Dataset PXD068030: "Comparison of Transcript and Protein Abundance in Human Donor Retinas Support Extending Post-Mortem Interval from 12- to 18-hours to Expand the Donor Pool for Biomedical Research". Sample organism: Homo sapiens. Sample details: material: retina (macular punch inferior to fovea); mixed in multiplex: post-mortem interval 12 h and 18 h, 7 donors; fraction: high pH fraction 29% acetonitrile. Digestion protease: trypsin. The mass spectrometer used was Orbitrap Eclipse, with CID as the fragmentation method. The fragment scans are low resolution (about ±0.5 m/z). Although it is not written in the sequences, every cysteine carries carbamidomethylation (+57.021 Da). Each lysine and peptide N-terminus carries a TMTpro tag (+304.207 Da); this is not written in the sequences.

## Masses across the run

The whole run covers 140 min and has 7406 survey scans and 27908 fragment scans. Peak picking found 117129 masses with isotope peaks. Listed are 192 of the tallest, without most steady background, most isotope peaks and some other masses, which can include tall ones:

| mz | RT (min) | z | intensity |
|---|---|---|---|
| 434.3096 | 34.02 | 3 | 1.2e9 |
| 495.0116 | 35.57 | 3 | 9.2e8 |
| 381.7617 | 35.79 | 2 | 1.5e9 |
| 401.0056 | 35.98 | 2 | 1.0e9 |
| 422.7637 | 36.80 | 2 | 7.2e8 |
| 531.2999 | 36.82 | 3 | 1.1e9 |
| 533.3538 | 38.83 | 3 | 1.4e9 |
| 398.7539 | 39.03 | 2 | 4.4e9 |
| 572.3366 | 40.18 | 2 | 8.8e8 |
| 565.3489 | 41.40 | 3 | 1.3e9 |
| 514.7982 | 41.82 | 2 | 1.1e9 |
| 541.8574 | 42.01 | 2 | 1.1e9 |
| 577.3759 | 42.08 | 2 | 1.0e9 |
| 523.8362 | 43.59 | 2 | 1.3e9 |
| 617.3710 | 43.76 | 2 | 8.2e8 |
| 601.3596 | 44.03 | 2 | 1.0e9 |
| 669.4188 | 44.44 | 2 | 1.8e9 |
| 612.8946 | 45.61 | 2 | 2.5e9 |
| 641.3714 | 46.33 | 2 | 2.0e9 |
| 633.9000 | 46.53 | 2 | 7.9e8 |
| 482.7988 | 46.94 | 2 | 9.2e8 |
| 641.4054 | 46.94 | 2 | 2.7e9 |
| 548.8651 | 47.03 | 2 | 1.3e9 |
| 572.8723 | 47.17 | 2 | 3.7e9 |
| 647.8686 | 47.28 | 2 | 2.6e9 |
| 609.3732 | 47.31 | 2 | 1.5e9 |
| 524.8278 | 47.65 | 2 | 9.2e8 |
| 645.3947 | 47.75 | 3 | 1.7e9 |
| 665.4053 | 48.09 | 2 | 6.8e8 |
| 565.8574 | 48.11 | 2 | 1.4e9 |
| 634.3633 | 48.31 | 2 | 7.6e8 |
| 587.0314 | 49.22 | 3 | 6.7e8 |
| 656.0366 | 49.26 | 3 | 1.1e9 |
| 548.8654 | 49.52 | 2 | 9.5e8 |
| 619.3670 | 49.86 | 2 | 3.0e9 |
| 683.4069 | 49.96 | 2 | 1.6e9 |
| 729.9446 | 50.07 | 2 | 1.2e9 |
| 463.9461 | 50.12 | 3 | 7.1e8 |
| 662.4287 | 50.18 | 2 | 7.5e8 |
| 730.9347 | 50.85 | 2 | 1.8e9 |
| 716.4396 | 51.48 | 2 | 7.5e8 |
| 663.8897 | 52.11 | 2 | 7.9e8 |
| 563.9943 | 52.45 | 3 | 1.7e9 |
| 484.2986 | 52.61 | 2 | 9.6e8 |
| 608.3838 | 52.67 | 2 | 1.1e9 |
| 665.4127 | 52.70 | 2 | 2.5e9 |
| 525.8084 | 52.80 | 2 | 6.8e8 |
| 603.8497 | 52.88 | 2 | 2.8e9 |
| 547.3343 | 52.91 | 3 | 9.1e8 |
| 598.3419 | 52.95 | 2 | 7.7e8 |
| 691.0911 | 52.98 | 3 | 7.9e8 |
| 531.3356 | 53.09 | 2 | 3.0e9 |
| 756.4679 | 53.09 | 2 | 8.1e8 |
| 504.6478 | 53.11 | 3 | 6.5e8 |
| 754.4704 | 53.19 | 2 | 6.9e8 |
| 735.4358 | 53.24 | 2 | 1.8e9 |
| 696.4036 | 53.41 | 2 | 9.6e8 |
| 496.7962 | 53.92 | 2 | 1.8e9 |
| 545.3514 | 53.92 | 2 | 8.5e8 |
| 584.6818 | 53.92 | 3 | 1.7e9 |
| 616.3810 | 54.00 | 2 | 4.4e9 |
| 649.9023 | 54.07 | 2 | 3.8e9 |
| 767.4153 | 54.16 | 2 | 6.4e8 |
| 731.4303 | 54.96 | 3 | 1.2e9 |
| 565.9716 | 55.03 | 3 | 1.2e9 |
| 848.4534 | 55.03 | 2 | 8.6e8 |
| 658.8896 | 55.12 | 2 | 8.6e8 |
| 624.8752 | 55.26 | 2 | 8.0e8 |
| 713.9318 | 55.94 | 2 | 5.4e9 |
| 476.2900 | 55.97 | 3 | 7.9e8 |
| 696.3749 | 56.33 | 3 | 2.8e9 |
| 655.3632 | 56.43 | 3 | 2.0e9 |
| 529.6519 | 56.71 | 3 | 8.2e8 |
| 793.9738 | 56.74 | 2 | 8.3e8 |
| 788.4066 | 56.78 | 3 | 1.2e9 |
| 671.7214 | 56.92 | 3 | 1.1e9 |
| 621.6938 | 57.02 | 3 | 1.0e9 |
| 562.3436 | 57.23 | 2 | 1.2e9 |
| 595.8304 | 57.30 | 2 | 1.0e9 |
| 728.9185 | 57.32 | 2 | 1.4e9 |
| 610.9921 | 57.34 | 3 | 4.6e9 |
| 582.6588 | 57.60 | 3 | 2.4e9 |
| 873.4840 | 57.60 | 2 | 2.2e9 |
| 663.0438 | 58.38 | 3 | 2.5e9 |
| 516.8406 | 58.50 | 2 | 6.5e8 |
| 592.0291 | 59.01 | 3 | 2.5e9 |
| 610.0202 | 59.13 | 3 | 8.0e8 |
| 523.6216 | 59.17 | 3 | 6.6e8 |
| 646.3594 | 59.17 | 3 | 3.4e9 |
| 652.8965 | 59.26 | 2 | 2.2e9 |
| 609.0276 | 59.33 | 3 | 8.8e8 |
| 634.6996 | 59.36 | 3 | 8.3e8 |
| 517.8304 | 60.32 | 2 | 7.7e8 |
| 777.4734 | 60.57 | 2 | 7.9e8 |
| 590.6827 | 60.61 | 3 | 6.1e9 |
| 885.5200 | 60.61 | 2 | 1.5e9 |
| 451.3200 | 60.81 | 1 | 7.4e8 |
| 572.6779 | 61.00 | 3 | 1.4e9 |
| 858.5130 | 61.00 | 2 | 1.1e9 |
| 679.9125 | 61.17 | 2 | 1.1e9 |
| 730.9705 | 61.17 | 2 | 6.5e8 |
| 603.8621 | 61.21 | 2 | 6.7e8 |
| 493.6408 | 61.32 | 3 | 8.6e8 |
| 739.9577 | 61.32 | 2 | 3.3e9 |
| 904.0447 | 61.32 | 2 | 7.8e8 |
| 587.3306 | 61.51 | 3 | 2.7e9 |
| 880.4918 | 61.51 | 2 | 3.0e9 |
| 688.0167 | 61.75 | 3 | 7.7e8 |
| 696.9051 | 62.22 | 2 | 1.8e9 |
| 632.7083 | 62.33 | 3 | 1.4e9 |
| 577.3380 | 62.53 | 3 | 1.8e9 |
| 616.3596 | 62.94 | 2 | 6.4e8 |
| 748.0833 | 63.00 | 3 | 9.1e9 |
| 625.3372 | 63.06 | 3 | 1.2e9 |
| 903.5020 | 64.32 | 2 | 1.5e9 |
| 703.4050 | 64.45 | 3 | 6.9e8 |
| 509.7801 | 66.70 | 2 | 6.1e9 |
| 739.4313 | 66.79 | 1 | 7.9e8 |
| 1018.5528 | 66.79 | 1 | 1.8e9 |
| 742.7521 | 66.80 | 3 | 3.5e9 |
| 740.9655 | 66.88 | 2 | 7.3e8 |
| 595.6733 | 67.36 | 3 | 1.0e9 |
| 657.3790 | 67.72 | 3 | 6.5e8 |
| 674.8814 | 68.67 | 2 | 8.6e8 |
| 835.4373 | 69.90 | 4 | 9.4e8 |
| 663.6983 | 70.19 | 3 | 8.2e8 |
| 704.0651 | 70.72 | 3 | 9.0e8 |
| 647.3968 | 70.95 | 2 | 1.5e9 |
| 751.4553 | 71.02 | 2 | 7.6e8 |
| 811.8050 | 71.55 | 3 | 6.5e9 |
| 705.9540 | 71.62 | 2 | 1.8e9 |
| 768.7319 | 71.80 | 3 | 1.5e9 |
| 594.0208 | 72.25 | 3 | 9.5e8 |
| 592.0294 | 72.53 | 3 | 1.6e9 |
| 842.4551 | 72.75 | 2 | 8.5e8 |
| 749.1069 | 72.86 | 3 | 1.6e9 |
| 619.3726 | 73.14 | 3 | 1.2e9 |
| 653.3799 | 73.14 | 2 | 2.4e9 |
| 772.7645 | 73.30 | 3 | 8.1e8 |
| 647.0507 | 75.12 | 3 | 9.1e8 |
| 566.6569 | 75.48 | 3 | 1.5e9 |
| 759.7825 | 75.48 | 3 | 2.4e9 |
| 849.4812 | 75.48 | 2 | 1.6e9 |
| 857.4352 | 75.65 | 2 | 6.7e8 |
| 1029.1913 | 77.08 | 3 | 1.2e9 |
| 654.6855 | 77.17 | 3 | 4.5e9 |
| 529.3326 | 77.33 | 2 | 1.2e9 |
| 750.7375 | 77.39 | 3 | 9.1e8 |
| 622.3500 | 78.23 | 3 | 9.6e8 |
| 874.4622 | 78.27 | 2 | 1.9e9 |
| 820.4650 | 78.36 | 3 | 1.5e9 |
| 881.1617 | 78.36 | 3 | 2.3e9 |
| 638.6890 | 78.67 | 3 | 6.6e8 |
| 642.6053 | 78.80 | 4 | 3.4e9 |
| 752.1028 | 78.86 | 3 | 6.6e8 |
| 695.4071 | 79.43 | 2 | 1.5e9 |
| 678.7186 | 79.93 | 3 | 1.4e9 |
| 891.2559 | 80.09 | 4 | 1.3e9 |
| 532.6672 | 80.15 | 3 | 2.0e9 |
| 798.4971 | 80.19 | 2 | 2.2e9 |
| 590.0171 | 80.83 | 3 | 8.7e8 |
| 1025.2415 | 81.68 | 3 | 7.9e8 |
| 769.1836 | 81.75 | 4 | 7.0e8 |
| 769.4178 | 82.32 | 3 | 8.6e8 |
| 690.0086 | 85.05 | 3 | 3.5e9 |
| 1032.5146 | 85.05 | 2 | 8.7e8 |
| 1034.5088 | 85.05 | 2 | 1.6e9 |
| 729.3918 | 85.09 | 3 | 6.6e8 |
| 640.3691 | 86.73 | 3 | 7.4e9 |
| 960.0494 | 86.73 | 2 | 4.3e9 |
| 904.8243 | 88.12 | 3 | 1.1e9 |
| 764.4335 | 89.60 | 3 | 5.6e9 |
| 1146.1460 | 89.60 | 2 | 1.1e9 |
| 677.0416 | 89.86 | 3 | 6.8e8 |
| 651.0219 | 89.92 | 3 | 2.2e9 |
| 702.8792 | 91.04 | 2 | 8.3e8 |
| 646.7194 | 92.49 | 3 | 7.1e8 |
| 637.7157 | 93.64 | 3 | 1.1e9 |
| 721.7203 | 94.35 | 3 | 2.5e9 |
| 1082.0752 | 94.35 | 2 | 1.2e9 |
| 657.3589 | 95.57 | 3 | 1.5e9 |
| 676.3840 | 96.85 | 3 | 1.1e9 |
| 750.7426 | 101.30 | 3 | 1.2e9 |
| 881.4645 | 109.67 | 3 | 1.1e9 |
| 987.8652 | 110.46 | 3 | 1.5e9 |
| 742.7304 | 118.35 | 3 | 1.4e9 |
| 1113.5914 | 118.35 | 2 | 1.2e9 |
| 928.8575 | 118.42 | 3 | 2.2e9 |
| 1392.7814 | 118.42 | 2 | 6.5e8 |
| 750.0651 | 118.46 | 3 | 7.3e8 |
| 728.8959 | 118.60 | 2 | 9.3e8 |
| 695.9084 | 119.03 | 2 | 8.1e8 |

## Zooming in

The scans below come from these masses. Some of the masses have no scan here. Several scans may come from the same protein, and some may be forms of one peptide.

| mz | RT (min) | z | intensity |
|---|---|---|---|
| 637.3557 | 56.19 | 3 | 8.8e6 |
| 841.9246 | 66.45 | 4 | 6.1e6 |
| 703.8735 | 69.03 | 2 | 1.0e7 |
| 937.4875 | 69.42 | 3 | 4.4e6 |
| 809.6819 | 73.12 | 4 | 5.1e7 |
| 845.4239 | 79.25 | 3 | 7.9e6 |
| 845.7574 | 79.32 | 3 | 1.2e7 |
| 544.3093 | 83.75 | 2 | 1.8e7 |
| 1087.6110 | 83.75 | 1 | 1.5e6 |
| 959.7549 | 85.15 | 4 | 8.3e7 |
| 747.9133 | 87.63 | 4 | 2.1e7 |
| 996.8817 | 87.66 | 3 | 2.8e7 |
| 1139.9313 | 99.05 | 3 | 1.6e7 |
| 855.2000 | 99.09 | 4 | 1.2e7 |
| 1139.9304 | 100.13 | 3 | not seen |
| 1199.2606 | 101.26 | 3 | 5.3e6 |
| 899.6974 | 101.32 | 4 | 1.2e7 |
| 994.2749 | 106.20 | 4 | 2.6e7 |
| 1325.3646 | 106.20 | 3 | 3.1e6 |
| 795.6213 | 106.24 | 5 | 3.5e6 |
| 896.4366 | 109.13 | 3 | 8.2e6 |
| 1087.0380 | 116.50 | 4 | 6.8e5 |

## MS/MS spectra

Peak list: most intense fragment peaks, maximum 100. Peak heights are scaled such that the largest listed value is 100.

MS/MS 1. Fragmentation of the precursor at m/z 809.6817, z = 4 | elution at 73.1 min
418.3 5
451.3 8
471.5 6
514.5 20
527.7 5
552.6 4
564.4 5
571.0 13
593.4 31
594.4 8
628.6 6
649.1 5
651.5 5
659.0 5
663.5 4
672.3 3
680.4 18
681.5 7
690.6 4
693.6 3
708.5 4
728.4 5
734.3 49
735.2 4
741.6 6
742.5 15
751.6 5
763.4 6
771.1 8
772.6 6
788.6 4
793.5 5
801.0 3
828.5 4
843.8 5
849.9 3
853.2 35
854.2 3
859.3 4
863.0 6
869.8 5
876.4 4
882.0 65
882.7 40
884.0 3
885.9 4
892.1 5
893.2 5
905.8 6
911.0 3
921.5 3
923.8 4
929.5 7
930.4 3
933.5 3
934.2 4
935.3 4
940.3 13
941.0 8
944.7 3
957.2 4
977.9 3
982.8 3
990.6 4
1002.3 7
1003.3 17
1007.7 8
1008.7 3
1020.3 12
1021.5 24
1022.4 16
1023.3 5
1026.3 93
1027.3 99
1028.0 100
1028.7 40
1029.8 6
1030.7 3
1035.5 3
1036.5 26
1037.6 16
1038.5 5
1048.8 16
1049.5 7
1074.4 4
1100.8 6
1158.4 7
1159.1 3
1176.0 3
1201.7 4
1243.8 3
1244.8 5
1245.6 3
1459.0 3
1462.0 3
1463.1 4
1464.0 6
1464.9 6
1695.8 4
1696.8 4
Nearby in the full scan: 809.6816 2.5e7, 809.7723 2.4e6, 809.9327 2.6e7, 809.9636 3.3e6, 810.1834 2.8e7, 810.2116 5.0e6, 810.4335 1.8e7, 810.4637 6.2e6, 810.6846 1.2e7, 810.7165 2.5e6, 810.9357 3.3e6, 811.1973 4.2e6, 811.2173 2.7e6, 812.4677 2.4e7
Marked peaks: y1 (451.3), y3 (593.4), y4 (708.5), y5++ (571.0), y9++ (828.5), y11++ (957.2), y12++ (1007.7), y13++ (1100.8), y13+++ (734.3), y14++ (1158.4), y16+++ (853.2), y18+++ (940.3), b1 (418.3), b3 (680.4), b4 (793.5), b5 (921.5), b6 (1036.5), b11 (1695.8), b14++ (1048.8), b16+++ (882.0), y3 13C (594.4), b3 13C (681.5), b6 13C (1037.6), b11 13C (1696.8)
Peptide candidates: {"IFDLQDWTQEDERDKDAAK": "99%"}

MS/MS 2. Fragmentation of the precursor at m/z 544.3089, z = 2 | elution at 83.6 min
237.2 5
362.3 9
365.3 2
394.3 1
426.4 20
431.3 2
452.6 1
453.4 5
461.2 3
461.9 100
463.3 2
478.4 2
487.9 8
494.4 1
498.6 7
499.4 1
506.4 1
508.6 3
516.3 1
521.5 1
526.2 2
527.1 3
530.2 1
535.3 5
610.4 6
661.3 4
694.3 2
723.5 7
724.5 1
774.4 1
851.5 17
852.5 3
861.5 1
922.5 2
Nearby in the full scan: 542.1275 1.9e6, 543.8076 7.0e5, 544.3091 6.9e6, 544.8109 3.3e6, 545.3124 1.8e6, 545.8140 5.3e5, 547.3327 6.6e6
Marked peaks: y2 (237.2), y3 (365.3), y4 (478.4), b2 (463.3), b3 (610.4), b4 (723.5), b5 (851.5), y4-NH3 (461.2), p-H2O++ (535.3), b4 13C (724.5), b5 13C (852.5)
Peptide candidates: {"SAFLQAF": "99%"}

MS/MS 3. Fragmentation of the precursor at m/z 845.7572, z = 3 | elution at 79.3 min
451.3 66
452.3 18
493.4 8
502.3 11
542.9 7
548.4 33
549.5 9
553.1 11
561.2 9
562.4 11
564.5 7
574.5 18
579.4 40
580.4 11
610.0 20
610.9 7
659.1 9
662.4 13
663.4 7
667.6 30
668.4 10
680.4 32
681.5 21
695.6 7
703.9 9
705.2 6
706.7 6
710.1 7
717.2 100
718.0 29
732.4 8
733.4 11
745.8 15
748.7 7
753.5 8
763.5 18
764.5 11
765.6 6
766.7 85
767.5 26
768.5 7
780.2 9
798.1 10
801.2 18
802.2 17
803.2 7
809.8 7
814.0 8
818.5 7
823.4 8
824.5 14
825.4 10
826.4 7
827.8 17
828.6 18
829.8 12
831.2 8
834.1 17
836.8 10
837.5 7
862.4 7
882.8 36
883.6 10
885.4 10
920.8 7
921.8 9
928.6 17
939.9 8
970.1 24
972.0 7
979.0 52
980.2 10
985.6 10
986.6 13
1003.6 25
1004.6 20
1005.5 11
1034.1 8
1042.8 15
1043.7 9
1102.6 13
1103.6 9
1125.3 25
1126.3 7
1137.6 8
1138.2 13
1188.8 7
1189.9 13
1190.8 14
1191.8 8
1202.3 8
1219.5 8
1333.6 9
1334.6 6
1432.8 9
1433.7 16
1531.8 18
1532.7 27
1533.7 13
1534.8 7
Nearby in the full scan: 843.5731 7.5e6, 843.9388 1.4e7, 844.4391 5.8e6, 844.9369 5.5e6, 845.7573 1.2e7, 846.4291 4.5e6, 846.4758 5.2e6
Marked peaks: y1 (451.3), y2 (579.4), y3 (680.4), y5 (1003.6), y5++ (502.3), y6 (1102.6), y8++ (659.1), b5 (885.4), b8++ (610.0), b9 (1333.6), b9++ (667.6), b10 (1432.8), b10++ (717.2), b11 (1531.8), b11++ (766.7), b15++ (1042.8), y2-NH3 (562.4), y5-NH3 (986.6), b12-H2O++ (837.5), y1 13C (452.3), y2 13C (580.4), y6 13C (1103.6), b9 13C (1334.6)
Peptide candidates: {"TMGYQDFADVVCYTQK selected as M+1": "80%", "TMGYQ[Deamidated]DFADVVCYTQK": "15%"}
Either deamidation, or the instrument picked a heavier isotope.

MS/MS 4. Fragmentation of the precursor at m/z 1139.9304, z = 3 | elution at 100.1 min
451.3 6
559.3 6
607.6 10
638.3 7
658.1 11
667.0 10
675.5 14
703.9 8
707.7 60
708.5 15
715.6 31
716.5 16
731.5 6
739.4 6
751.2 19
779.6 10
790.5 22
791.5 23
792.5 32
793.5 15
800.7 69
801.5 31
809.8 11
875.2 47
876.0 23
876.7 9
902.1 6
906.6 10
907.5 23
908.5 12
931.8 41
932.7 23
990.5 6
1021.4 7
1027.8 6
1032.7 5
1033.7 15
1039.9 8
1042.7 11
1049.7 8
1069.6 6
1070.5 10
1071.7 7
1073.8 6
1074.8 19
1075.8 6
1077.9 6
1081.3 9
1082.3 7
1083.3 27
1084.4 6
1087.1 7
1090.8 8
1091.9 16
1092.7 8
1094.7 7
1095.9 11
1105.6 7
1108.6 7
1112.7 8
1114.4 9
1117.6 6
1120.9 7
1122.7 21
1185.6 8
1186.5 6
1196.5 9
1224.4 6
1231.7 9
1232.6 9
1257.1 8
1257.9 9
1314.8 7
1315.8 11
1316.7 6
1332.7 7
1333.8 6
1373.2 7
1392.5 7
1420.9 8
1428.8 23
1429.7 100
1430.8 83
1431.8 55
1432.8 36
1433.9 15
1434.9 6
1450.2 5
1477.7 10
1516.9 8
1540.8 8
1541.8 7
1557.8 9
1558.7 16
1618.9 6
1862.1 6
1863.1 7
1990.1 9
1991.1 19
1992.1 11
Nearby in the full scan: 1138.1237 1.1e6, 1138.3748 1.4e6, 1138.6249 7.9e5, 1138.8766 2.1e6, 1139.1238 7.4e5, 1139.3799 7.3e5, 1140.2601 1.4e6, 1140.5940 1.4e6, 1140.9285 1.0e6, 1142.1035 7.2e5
Marked peaks: y1 (451.3), y4 (791.5), y5 (906.6), y6 (1069.6), y9 (1428.8), b4 (675.5), b5 (790.5), b10 (1231.7), b11 (1332.7), b14++ (809.8), b15++ (875.2), b16 (1862.1), b16++ (931.8), b17 (1990.1), b19++ (1117.6), b13-H2O++ (751.2), b14-H2O++ (800.7), b11 13C (1333.8), b16 13C (1863.1)
Peptide candidates: {"SGIIDPGSTVTVSVMLQPFDYDPNEK": "90%"}

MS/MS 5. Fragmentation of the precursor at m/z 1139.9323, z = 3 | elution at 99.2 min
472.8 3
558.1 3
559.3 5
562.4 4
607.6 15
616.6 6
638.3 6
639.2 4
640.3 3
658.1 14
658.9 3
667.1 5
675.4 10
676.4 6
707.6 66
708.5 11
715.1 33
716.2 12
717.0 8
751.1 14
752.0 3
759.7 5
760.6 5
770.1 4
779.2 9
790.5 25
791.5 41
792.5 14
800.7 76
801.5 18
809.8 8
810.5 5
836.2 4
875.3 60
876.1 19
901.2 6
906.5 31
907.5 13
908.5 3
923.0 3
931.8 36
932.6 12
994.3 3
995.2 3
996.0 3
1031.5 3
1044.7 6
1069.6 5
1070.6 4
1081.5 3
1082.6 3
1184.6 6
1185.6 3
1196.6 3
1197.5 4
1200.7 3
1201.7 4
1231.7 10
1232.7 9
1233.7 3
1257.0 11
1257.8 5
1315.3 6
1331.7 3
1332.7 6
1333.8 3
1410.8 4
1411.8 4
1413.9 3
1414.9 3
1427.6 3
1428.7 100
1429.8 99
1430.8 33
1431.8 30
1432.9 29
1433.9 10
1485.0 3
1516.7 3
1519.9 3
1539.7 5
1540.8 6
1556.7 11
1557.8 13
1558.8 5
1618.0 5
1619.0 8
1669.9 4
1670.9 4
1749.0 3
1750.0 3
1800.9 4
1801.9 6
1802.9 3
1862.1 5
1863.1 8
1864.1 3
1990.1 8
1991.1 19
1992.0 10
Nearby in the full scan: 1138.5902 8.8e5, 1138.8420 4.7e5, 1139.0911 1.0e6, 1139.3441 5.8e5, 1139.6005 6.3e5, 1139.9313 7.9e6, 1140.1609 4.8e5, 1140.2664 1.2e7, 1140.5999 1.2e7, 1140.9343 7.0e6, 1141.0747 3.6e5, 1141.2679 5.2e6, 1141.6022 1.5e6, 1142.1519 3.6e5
Same precursor as scan 4. The peaks in common include that scan's b15++, b16, b16++, b17, y4, y5, y6 and y9.
Marked peaks: y4 (791.5), y5 (906.5), y6 (1069.6), y7 (1184.6), y8 (1331.7), y9 (1428.7), y9++ (715.1), y10 (1556.7), y10++ (779.2), y11 (1669.9), y12 (1800.9), b4 (675.4), b5 (790.5), b8 (1031.5), b10 (1231.7), b11 (1332.7), b14 (1618.0), b14++ (809.8), b15 (1749.0), b15++ (875.3), b16 (1862.1), b16++ (931.8), b17 (1990.1), b21++ (1257.0), y10-NH3 (1539.7), b12-H2O (1413.9), b13-H2O++ (751.1), b14-H2O++ (800.7), y4 13C (792.5), y5 13C (907.5), y6 13C (1070.6), y7 13C (1185.6), b10 13C (1232.7), b11 13C (1333.8), b12-H2O 13C (1414.9), y9 13C (1429.8), y11 13C (1670.9), b15 13C (1750.0)
Peptide candidates: {"SGIIDPGSTVTVSVMLQPFDYDPNEK": "99%"}

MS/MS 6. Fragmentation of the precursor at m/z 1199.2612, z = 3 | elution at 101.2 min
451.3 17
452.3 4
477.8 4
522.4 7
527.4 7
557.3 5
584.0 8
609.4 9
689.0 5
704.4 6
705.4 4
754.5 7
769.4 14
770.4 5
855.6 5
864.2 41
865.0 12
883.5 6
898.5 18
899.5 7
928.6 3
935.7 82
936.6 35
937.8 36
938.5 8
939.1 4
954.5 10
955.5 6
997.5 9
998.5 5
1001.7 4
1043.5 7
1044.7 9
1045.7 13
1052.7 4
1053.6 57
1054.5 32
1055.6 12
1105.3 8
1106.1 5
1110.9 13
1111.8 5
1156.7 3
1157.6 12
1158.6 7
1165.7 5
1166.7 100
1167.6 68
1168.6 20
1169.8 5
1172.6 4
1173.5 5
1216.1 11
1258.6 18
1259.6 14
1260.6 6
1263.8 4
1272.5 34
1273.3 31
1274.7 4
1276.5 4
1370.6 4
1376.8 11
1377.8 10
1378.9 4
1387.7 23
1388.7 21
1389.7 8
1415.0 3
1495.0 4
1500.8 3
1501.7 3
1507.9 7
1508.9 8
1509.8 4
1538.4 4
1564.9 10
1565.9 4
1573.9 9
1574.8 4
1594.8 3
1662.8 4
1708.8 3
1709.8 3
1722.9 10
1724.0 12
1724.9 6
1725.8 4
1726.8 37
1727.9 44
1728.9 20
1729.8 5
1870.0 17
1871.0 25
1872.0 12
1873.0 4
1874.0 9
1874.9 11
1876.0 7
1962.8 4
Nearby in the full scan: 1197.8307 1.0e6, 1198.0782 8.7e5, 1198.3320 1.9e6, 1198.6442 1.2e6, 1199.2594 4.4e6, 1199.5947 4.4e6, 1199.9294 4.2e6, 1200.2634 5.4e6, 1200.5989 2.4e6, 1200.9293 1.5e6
Marked peaks: y1 (451.3), y2 (522.4), y3 (609.4), y4 (769.4), y5 (898.5), y6 (997.5), y7 (1157.6), y8 (1258.6), y9 (1387.7), y10 (1500.8), y12 (1726.8), y12++ (864.2), y13 (1874.0), y13++ (937.8), y14++ (1001.7), y16++ (1110.9), y19++ (1272.5), b6 (883.5), b7 (954.5), b8 (1053.6), b9 (1166.7), b11 (1376.8), b12 (1507.9), b13 (1594.8), b14 (1722.9), b15 (1870.0), b15++ (935.7), y9-NH3 (1370.6), y12-H2O (1708.8), y1 13C (452.3), y4 13C (770.4), y5 13C (899.5), b7 13C (955.5), y6 13C (998.5), b8 13C (1054.5), y7 13C (1158.6), b9 13C (1167.6), y8 13C (1259.6), b11 13C (1377.8), y9 13C (1388.7), y10 13C (1501.7), b12 13C (1508.9), b14 13C (1724.0), y12 13C (1727.9), y13 13C (1874.9)
Peptide candidates: {"SGSSMEAVLPIMSQFPEIETCVECSAK": "99%"}

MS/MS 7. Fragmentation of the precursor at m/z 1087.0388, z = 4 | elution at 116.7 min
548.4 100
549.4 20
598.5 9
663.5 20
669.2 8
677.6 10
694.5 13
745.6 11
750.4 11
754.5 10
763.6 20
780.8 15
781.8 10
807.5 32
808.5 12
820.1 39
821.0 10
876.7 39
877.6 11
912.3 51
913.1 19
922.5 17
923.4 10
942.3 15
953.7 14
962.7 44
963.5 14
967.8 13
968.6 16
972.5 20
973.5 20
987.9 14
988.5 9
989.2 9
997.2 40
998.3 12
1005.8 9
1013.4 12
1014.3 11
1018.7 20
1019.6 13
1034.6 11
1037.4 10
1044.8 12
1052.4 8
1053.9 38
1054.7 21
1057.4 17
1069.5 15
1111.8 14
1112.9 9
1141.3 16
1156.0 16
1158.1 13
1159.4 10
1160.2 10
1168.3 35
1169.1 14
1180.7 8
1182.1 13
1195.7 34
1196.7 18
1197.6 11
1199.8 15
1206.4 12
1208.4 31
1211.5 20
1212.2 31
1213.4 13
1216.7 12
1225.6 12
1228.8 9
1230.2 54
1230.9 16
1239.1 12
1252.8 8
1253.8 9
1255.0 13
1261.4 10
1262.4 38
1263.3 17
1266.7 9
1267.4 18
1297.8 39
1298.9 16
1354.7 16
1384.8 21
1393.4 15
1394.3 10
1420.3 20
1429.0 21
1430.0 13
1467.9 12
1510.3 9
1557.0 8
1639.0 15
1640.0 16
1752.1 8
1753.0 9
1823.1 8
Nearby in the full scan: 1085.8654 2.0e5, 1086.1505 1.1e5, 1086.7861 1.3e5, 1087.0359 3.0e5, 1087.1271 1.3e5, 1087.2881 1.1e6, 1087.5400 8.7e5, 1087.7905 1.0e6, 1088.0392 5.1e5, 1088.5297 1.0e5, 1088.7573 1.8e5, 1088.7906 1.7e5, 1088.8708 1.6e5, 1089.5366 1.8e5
Marked peaks: y2 (548.4), y3 (663.5), y4 (750.4), y5 (807.5), y6 (922.5), y7 (1069.5), y8 (1216.7), y10++ (745.6), y15++ (1018.7), y17++ (1111.8), y18++ (1168.3), y19++ (1211.5), y20++ (1262.4), y21++ (1297.8), b3 (694.5), b7 (1195.7), b8 (1252.8), b12++ (820.1), b13 (1752.1), b13++ (876.7), b14 (1823.1), b15++ (962.7), b20++ (1206.4), b23++ (1393.4), b24++ (1429.0), y16++ or b17-H2O++ (1053.9), b12 or b27++ (1639.0), y2 13C (549.4), y5 13C (808.5), y6 13C (923.4), b7 13C (1196.7), b13 13C (1753.0)
Peptide candidates: {"YLILCEVGTDGLLATSLDATCDVACLM[Oxidation]FDGSDPK": "99%"}

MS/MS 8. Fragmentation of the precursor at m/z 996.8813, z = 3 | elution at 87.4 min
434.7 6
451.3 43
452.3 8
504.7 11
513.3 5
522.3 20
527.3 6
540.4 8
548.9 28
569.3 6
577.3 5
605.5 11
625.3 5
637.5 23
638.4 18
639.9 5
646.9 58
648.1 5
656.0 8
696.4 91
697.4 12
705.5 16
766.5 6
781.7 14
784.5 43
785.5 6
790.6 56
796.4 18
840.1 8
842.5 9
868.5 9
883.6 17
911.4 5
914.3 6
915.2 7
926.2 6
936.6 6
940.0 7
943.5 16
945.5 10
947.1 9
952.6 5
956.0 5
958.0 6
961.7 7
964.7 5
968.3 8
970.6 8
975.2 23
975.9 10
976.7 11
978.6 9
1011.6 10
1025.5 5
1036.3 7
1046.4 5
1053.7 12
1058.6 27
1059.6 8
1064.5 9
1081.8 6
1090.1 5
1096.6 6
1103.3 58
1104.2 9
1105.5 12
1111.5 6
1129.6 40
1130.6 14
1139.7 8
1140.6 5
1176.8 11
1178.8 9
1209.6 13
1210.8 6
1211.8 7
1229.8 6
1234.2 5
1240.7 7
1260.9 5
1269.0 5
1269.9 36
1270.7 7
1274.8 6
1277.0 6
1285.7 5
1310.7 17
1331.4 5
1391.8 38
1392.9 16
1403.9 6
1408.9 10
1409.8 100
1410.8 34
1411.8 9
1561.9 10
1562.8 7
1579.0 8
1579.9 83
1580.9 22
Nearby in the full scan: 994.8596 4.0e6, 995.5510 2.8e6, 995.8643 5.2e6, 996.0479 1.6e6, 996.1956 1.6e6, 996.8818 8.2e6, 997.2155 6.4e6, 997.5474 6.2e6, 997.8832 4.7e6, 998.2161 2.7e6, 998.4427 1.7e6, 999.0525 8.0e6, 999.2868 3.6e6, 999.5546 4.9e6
Marked peaks: y1 (451.3), y2 (522.3), y3 (637.5), y4 (784.5), y5 (883.6), y6 (1011.6), y7 (1139.7), y8 (1240.7), y11 (1579.9), y11++ (790.6), y12++ (840.1), y14++ (947.1), b3 (577.3), b5 (868.5), b6 (1025.5), b6++ (513.3), b7 (1096.6), b7++ (548.9), b8 (1209.6), b8++ (605.5), b9 (1310.7), b9++ (656.0), b10 (1409.8), b16++ (1053.7), b17++ (1103.3), b18++ (1176.8), b19++ (1234.2), b20++ (1269.9), y4-H2O (766.5), y11-H2O (1561.9), y11-H2O++ (781.7), b10-H2O (1391.8), b10-H2O++ (696.4), b4 or b10++ (705.5), y1 13C (452.3), y4 13C (785.5), y7 13C (1140.6), b10-H2O 13C (1392.9), b10 13C (1410.8), y11-H2O 13C (1562.8), y11 13C (1580.9)
Peptide candidates: {"GSQQYR[Deamidated]ALTVPELTQQVFDAK": "90%"}

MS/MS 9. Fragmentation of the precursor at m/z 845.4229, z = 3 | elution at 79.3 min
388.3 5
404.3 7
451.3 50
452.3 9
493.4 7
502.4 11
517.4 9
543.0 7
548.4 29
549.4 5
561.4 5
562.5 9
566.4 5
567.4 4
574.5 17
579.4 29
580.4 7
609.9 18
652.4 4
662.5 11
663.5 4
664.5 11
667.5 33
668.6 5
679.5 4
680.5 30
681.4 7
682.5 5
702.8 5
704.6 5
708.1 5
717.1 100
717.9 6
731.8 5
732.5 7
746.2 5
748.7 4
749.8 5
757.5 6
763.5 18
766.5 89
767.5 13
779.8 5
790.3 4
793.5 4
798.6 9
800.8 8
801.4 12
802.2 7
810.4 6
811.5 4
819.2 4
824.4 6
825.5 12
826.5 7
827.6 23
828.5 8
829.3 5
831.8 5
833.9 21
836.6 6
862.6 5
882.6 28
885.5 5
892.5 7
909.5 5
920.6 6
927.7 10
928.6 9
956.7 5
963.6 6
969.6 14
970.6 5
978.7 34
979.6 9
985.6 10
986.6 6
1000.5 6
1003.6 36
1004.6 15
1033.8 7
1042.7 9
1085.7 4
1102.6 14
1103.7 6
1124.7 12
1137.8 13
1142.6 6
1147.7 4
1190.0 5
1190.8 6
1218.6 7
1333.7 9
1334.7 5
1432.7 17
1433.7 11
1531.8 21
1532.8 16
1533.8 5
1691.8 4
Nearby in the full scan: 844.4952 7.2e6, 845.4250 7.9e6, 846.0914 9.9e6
Marked peaks: y1 (451.3), y2 (579.4), y3 (680.5), y5 (1003.6), y5++ (502.4), y6 (1102.6), b5 (885.5), b6 (1000.5), b7 (1147.7), b7++ (574.5), b8 (1218.6), b8++ (609.9), b9 (1333.7), b9++ (667.5), b10 (1432.7), b10++ (717.1), b11 (1531.8), b11++ (766.5), b12 (1691.8), b14++ (978.7), b15++ (1042.7), y2-H2O (561.4), y2-NH3 (562.5), y3-H2O (662.5), y5-H2O (985.6), b14-H2O++ (969.6), a3 (566.4), y11++ or y4-H2O (825.5), y1 13C (452.3), y2 13C (580.4), y3 13C (681.4), y5 13C (1004.6), y6 13C (1103.7), b9 13C (1334.7), b10 13C (1433.7), b11 13C (1532.8)
Peptide candidates: {"TMGYQDFADVVCYTQK": "99%"}

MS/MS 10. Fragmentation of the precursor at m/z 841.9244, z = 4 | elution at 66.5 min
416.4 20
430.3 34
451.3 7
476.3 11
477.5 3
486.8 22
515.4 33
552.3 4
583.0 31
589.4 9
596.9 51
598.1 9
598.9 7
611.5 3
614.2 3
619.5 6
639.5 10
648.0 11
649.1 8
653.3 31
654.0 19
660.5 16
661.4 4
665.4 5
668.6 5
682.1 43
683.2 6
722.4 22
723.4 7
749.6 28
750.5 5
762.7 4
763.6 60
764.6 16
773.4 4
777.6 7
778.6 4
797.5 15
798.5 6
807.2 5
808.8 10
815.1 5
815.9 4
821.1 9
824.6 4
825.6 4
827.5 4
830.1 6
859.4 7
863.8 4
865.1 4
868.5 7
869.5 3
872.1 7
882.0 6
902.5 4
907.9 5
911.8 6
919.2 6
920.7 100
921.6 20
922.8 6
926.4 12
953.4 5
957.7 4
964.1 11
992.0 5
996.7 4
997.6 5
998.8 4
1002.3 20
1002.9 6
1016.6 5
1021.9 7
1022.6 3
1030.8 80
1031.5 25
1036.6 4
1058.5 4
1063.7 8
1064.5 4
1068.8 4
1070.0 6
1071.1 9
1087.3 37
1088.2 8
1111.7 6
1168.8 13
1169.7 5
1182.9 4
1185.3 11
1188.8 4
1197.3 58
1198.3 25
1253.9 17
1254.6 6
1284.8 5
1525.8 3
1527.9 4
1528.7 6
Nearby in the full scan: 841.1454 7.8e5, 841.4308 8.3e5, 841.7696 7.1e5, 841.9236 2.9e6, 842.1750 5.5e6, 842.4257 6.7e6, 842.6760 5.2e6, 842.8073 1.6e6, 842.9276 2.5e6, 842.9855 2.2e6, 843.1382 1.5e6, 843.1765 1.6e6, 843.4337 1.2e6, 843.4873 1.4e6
Marked peaks: y4 (476.3), y5 (589.4), y6 (660.5), y7 (797.5), y8 (868.5), y9 (996.7), y10 (1111.7), y13 (1528.7), y15++ (872.1), y16++ (920.7), y17++ (1002.3), y18++ (1030.8), y19++ (1087.3), y20++ (1168.8), y21++ (1197.3), y22++ (1253.9), b2 (552.3), b3 (665.4), b4 (722.4), b5 (859.4), b5++ (430.3), b6++ (486.8), b7++ (515.4), b8++ (596.9), b9++ (653.3), b10++ (682.1), b11 (1525.8), b11++ (763.6), b14++ (919.2), b16++ (1063.7), b18++ (1185.3), b20++ (1284.8), b22+++ (926.4), b23+++ (964.1), y6 13C (661.4), b4 13C (723.4), y7 13C (798.5), y8 13C (869.5)
Peptide candidates: {"SCLGHLGYLGYPTLCEQDQAHAITVTR": "99%"}

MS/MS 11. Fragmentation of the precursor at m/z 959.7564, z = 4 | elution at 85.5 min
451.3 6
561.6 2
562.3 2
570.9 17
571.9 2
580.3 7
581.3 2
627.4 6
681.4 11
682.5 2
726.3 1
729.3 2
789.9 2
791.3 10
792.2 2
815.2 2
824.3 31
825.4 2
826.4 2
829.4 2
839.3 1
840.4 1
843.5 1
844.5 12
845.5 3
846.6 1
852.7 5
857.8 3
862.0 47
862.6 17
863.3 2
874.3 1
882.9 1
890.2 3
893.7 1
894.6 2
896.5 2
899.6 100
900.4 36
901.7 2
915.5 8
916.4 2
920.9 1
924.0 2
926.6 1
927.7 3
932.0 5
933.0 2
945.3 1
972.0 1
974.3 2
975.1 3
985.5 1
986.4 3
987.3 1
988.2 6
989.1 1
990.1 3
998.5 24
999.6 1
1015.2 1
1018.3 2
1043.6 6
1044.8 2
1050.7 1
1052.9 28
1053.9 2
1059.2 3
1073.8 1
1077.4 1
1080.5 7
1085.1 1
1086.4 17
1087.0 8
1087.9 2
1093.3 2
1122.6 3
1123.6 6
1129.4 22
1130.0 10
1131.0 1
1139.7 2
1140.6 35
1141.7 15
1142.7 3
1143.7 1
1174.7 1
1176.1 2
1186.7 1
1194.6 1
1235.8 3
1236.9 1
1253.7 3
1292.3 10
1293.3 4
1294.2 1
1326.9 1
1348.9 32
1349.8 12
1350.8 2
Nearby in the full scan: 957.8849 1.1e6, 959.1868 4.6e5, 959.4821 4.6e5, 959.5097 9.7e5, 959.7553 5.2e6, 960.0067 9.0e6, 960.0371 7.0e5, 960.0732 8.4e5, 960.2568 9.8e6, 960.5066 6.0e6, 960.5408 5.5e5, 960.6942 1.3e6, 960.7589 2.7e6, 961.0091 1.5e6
Marked peaks: y1 (451.3), y3 (681.4), y4 (844.5), y5 (915.5), y7 (1043.6), y8 (1140.6), y8++ (570.9), y9 (1253.7), y9++ (627.4), b13++ (924.0), b15++ (988.2), b20+++ (824.3), b21++ (1292.3), b21+++ (862.0), b22++ (1348.9), b22+++ (899.6), b26+++ (998.5), b27+++ (1052.9), b29+++ (1129.4), b19+++ or y12++ (791.3), y28+++ or b28+++ (1086.4), y3 13C (682.5), y4 13C (845.5), y5 13C (916.4), y7 13C (1044.8), y8 13C (1141.7)
Peptide candidates: {"DCFIIYQGHHGDVGAPIADVILPGAAYTEK": "99%"}

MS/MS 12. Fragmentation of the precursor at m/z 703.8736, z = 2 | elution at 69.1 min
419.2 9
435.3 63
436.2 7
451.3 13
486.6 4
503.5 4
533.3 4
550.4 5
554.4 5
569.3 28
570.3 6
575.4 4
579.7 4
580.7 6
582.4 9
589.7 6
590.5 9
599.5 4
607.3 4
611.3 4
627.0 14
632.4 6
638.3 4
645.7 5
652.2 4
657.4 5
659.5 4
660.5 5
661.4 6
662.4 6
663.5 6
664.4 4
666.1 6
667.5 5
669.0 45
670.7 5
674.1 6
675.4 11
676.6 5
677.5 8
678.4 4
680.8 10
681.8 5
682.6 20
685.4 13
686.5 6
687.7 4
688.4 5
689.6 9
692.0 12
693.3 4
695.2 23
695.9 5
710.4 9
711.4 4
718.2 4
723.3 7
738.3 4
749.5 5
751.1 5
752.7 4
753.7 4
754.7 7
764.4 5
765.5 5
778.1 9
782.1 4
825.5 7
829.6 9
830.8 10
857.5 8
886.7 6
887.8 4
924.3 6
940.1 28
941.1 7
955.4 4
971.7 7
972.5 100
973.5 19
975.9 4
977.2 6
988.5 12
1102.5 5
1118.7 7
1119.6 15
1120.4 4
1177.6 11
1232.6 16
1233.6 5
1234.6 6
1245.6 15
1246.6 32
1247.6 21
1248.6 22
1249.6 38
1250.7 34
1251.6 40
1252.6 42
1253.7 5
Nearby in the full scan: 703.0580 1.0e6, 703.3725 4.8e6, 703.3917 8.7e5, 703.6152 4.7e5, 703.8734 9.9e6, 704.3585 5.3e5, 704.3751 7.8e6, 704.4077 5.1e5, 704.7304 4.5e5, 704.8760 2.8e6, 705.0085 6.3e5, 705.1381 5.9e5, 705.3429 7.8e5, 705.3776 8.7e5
Marked peaks: y3 (435.3), y4 (550.4), y7 (988.5), b1 (419.2), b2 (582.4), b3 (710.4), b4 (857.5), b5 (972.5), b6 (1119.6), b7 (1232.6), y4-NH3 (533.3), b3-NH3 (693.3), b5-NH3 (955.4), b6-NH3 (1102.5), a2 (554.4), p-H2O++ (695.2), y3 13C (436.2), b3 13C (711.4), b5 13C (973.5), b6 13C (1120.4), b7 13C (1233.6)
Peptide candidates: {"NYQFDFLR": "99%"}

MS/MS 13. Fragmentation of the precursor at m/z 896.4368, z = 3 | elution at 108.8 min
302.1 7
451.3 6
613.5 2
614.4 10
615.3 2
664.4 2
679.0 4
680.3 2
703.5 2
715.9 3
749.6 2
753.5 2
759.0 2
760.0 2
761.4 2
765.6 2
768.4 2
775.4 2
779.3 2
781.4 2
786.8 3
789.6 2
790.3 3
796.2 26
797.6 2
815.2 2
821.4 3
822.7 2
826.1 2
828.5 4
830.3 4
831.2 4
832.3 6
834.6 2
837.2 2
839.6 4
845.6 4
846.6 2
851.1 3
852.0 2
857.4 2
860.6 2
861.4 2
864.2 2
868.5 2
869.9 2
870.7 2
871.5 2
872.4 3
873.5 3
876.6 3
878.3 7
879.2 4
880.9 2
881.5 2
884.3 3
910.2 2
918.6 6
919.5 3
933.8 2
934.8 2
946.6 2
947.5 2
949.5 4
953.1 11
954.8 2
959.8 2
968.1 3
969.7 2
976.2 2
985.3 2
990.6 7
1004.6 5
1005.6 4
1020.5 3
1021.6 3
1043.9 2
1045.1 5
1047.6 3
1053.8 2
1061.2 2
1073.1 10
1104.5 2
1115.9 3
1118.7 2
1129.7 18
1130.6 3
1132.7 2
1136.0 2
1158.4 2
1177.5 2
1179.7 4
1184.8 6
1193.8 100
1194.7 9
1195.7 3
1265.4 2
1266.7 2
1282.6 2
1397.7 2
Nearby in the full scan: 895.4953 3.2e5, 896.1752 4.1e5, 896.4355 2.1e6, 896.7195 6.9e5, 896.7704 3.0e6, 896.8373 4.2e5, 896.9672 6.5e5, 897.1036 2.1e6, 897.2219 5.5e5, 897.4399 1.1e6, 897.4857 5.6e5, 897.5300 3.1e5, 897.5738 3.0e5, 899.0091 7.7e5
Marked peaks: y2 (302.1), y5 (680.3), y9 (1177.5), y14++ (869.9), b3 (664.4), b6 (949.5), b7 (1020.5), b9 (1282.6), b10 (1397.7), b16++ (1073.1), b17++ (1129.7), b18++ (1193.8), b18+++ (796.2)
Peptide candidates: {"VMEGLDAFDDLMQHTHIQPW": "99%"}

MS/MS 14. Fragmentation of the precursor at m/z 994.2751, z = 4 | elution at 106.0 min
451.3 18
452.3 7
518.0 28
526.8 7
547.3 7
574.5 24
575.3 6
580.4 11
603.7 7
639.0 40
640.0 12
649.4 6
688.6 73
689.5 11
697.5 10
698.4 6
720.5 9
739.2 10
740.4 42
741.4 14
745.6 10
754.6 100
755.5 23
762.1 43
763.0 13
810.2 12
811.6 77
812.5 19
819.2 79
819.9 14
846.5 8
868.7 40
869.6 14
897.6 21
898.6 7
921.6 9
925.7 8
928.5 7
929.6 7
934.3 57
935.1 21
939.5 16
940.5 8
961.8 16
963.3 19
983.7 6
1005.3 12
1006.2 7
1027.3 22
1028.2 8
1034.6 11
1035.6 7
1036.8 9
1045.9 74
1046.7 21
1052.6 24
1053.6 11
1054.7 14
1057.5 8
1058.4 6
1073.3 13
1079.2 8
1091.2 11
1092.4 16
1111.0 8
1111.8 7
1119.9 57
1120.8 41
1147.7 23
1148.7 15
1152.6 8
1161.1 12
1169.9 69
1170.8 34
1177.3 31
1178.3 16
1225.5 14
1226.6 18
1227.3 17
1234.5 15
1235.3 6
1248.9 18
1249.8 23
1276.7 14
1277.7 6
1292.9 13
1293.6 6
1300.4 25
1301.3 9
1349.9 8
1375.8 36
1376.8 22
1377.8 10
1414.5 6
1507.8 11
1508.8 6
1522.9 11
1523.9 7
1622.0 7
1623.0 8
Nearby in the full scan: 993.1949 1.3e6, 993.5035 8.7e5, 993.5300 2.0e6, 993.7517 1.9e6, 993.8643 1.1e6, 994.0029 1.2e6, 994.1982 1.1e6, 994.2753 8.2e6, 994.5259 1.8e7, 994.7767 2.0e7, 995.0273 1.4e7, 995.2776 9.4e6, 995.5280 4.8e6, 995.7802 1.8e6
Marked peaks: y1 (451.3), y2 (580.4), y3 (740.4), y4 (811.6), y5 (939.5), y6 (1052.6), y6++ (526.8), y11 (1507.8), y11++ (754.6), y12++ (819.2), y13++ (868.7), y14++ (934.3), y15++ (983.7), y16++ (1027.3), y17++ (1091.2), y18++ (1119.9), y19++ (1177.3), y20++ (1226.6), y21++ (1300.4), y22++ (1349.9), y23++ (1414.5), b4 (649.4), b5 (720.5), b7 (921.6), b8 (1034.6), b9 (1147.7), b10 (1276.7), b10++ (639.0), b11 (1375.8), b11++ (688.6), b12 (1522.9), b12++ (762.1), b13 (1622.0), b16++ (961.8), b17++ (1005.3), b18++ (1054.7), b20++ (1169.9), b18-H2O++ (1045.9), y1 13C (452.3), y3 13C (741.4), y4 13C (812.5), y5 13C (940.5), y6 13C (1053.6), b9 13C (1148.7), b10 13C (1277.7), b11 13C (1376.8), y11 13C (1508.8), b12 13C (1523.9), b13 13C (1623.0)
Peptide candidates: {"TATAASNLIEVFVDGQSVMVEPGTTVLQACEK": "99%"}

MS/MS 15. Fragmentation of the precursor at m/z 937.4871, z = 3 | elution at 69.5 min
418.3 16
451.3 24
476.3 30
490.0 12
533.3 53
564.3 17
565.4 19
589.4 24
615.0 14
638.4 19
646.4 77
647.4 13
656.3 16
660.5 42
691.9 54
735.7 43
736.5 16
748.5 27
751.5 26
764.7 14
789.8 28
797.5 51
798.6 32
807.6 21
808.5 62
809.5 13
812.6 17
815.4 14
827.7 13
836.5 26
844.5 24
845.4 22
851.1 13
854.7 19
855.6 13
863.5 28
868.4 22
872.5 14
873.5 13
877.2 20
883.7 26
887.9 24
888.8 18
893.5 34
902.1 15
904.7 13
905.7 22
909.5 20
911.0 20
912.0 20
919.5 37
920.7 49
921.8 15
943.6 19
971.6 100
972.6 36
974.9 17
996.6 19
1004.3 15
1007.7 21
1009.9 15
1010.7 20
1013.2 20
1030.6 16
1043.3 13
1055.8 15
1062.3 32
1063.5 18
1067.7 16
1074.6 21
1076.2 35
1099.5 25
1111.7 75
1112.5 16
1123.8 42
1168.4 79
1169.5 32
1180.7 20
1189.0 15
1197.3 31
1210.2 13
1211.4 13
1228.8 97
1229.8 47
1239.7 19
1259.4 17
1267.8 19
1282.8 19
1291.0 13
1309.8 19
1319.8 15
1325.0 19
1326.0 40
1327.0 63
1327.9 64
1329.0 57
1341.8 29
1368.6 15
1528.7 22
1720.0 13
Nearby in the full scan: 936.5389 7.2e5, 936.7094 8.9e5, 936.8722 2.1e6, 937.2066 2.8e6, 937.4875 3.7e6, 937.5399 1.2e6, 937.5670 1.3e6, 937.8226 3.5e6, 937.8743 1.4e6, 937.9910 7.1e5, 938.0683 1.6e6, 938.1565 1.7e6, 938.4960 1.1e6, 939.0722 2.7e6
Relative to scan 10, this peptide measures about 554.23 Da lighter. The peaks in common include scan 10's y6, y7, y8, y9, y13, y16++, y18++ and y21++. Moved by the same mass, divided by the ion's charge: scan 10's b11 to 971.6 (b6 here), b20++ to 1007.7 (b15++ here).
Marked peaks: y4 (476.3), y5 (589.4), y6 (660.5), y7 (797.5), y8 (868.4), y9 (996.6), y11 (1239.7), y12 (1368.6), y13 (1528.7), y16++ (920.7), y18++ (1030.6), y21++ (1197.3), b1 (418.3), b3 (638.4), b4 (751.5), b5 (808.5), b6 (971.6), b9 (1282.8), b15++ (1007.7), b16++ (1076.2), b18++ (1168.4), b21-H2O++ (1309.8), a6 (943.6), y10 or b17++ (1111.7), y7 13C (798.6), b5 13C (809.5), b6 13C (972.6)
Peptide candidates: {"LGYLGYPTLCEQDQAHAITVTR": "99%"}

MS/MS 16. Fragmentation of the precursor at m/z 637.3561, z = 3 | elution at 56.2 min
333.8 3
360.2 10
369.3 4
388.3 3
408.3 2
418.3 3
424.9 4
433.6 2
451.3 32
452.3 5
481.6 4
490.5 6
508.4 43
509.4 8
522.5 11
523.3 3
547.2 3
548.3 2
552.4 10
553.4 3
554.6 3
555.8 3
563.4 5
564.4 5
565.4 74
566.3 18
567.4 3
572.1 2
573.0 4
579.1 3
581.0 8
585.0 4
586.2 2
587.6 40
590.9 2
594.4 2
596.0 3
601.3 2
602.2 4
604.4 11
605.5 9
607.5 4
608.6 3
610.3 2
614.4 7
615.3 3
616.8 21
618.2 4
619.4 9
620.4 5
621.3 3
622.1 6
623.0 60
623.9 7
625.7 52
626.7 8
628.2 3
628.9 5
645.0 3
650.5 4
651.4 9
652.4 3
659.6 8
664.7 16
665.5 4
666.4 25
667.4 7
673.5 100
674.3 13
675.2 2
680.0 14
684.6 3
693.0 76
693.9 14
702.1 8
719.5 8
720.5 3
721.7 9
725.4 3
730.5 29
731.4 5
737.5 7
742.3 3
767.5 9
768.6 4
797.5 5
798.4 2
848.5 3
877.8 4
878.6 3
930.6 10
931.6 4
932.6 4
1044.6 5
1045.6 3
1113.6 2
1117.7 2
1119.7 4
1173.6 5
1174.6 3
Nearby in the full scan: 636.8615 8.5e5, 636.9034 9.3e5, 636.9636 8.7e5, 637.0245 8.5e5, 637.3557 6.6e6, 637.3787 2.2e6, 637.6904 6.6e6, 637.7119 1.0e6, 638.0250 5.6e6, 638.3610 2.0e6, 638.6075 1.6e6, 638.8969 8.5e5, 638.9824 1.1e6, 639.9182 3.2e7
Marked peaks: y1 (451.3), y2 (508.4), y3 (565.4), y4 (666.4), y5 (737.5), b1 (418.3), b3 (604.4), b4 (767.5), b5 (930.6), b6 (1044.6), b7 (1173.6), b7++ (587.6), b8++ (623.0), b9++ (673.5), b11++ (730.5), y5-H2O (719.5), b10-H2O++ (693.0), b11-H2O++ (721.7), y1 13C (452.3), y2 13C (509.4), y3 13C (566.3), y4 13C (667.4), b4 13C (768.6), b5 13C (931.6), b6 13C (1045.6), b7 13C (1174.6)
Peptide candidates: {"ISVYYNEATGGK": "99%"}

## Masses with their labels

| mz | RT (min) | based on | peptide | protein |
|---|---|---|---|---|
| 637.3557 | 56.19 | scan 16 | ISVYYNEATGGK | TUBB |
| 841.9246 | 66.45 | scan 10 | SCLGHLGYLGYPTLCEQDQAHAITVTR | RHOT2 |
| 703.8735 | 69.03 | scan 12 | NYQFDFLR | SF3A1 |
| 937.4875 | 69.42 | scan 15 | LGYLGYPTLCEQDQAHAITVTR | RHOT2 |
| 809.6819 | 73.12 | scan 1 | IFDLQDWTQEDERDKDAAK | SUCLA2 |
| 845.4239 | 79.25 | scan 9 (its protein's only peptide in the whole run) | TMGYQDFADVVCYTQK | CFI (rests on one peptide) |
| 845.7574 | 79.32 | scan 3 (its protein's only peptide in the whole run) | TMGYQDFADVVCYTQK selected as M+1 (uncertain) | CFI (rests on one peptide) |
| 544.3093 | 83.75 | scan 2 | SAFLQAF | RHOT2 |
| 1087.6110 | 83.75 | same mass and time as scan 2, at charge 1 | SAFLQAF | RHOT2 |
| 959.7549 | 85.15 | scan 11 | DCFIIYQGHHGDVGAPIADVILPGAAYTEK | NDUFS1 |
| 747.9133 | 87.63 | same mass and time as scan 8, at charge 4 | GSQQYR[Deamidated]ALTVPELTQQVFDAK | TUBB |
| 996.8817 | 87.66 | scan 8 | GSQQYR[Deamidated]ALTVPELTQQVFDAK | TUBB |
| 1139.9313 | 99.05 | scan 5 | SGIIDPGSTVTVSVMLQPFDYDPNEK | VAPA |
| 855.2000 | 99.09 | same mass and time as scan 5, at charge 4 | SGIIDPGSTVTVSVMLQPFDYDPNEK | VAPA |
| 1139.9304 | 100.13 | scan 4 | SGIIDPGSTVTVSVMLQPFDYDPNEK | VAPA |
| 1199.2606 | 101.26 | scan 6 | SGSSMEAVLPIMSQFPEIETCVECSAK | RHOT2 |
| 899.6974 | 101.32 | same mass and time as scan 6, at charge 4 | SGSSMEAVLPIMSQFPEIETCVECSAK | RHOT2 |
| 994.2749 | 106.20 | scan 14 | TATAASNLIEVFVDGQSVMVEPGTTVLQACEK | NDUFS1 |
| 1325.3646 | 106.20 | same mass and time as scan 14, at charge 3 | TATAASNLIEVFVDGQSVMVEPGTTVLQACEK | NDUFS1 |
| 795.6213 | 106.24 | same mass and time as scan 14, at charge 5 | TATAASNLIEVFVDGQSVMVEPGTTVLQACEK | NDUFS1 |
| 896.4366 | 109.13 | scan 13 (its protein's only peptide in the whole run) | VMEGLDAFDDLMQHTHIQPW | PTGES2 (rests on one peptide) |
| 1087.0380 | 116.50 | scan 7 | YLILCEVGTDGLLATSLDATCDVACLM[Oxidation]FDGSDPK | RHOT2 |

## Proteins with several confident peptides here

- Scans 2, 6, 7, 10 and 15: 5 peptides of Mitochondrial Rho GTPase 2 (RHOT2, Q8IXI1). These scans cover residues 124-150, 375-401, 430-436 and 466-499 of its 618 residues.
- Scans 8 and 16: 2 peptides of Tubulin beta chain (TUBB, P07437). These scans cover residues 47-58 and 277-297 of its 444 residues.
- Scans 11 and 14: 2 peptides of NADH-ubiquinone oxidoreductase 75 kDa subunit, mitochondrial (NDUFS1, P28331). These scans cover residues 24-55 and 563-592 of its 727 residues.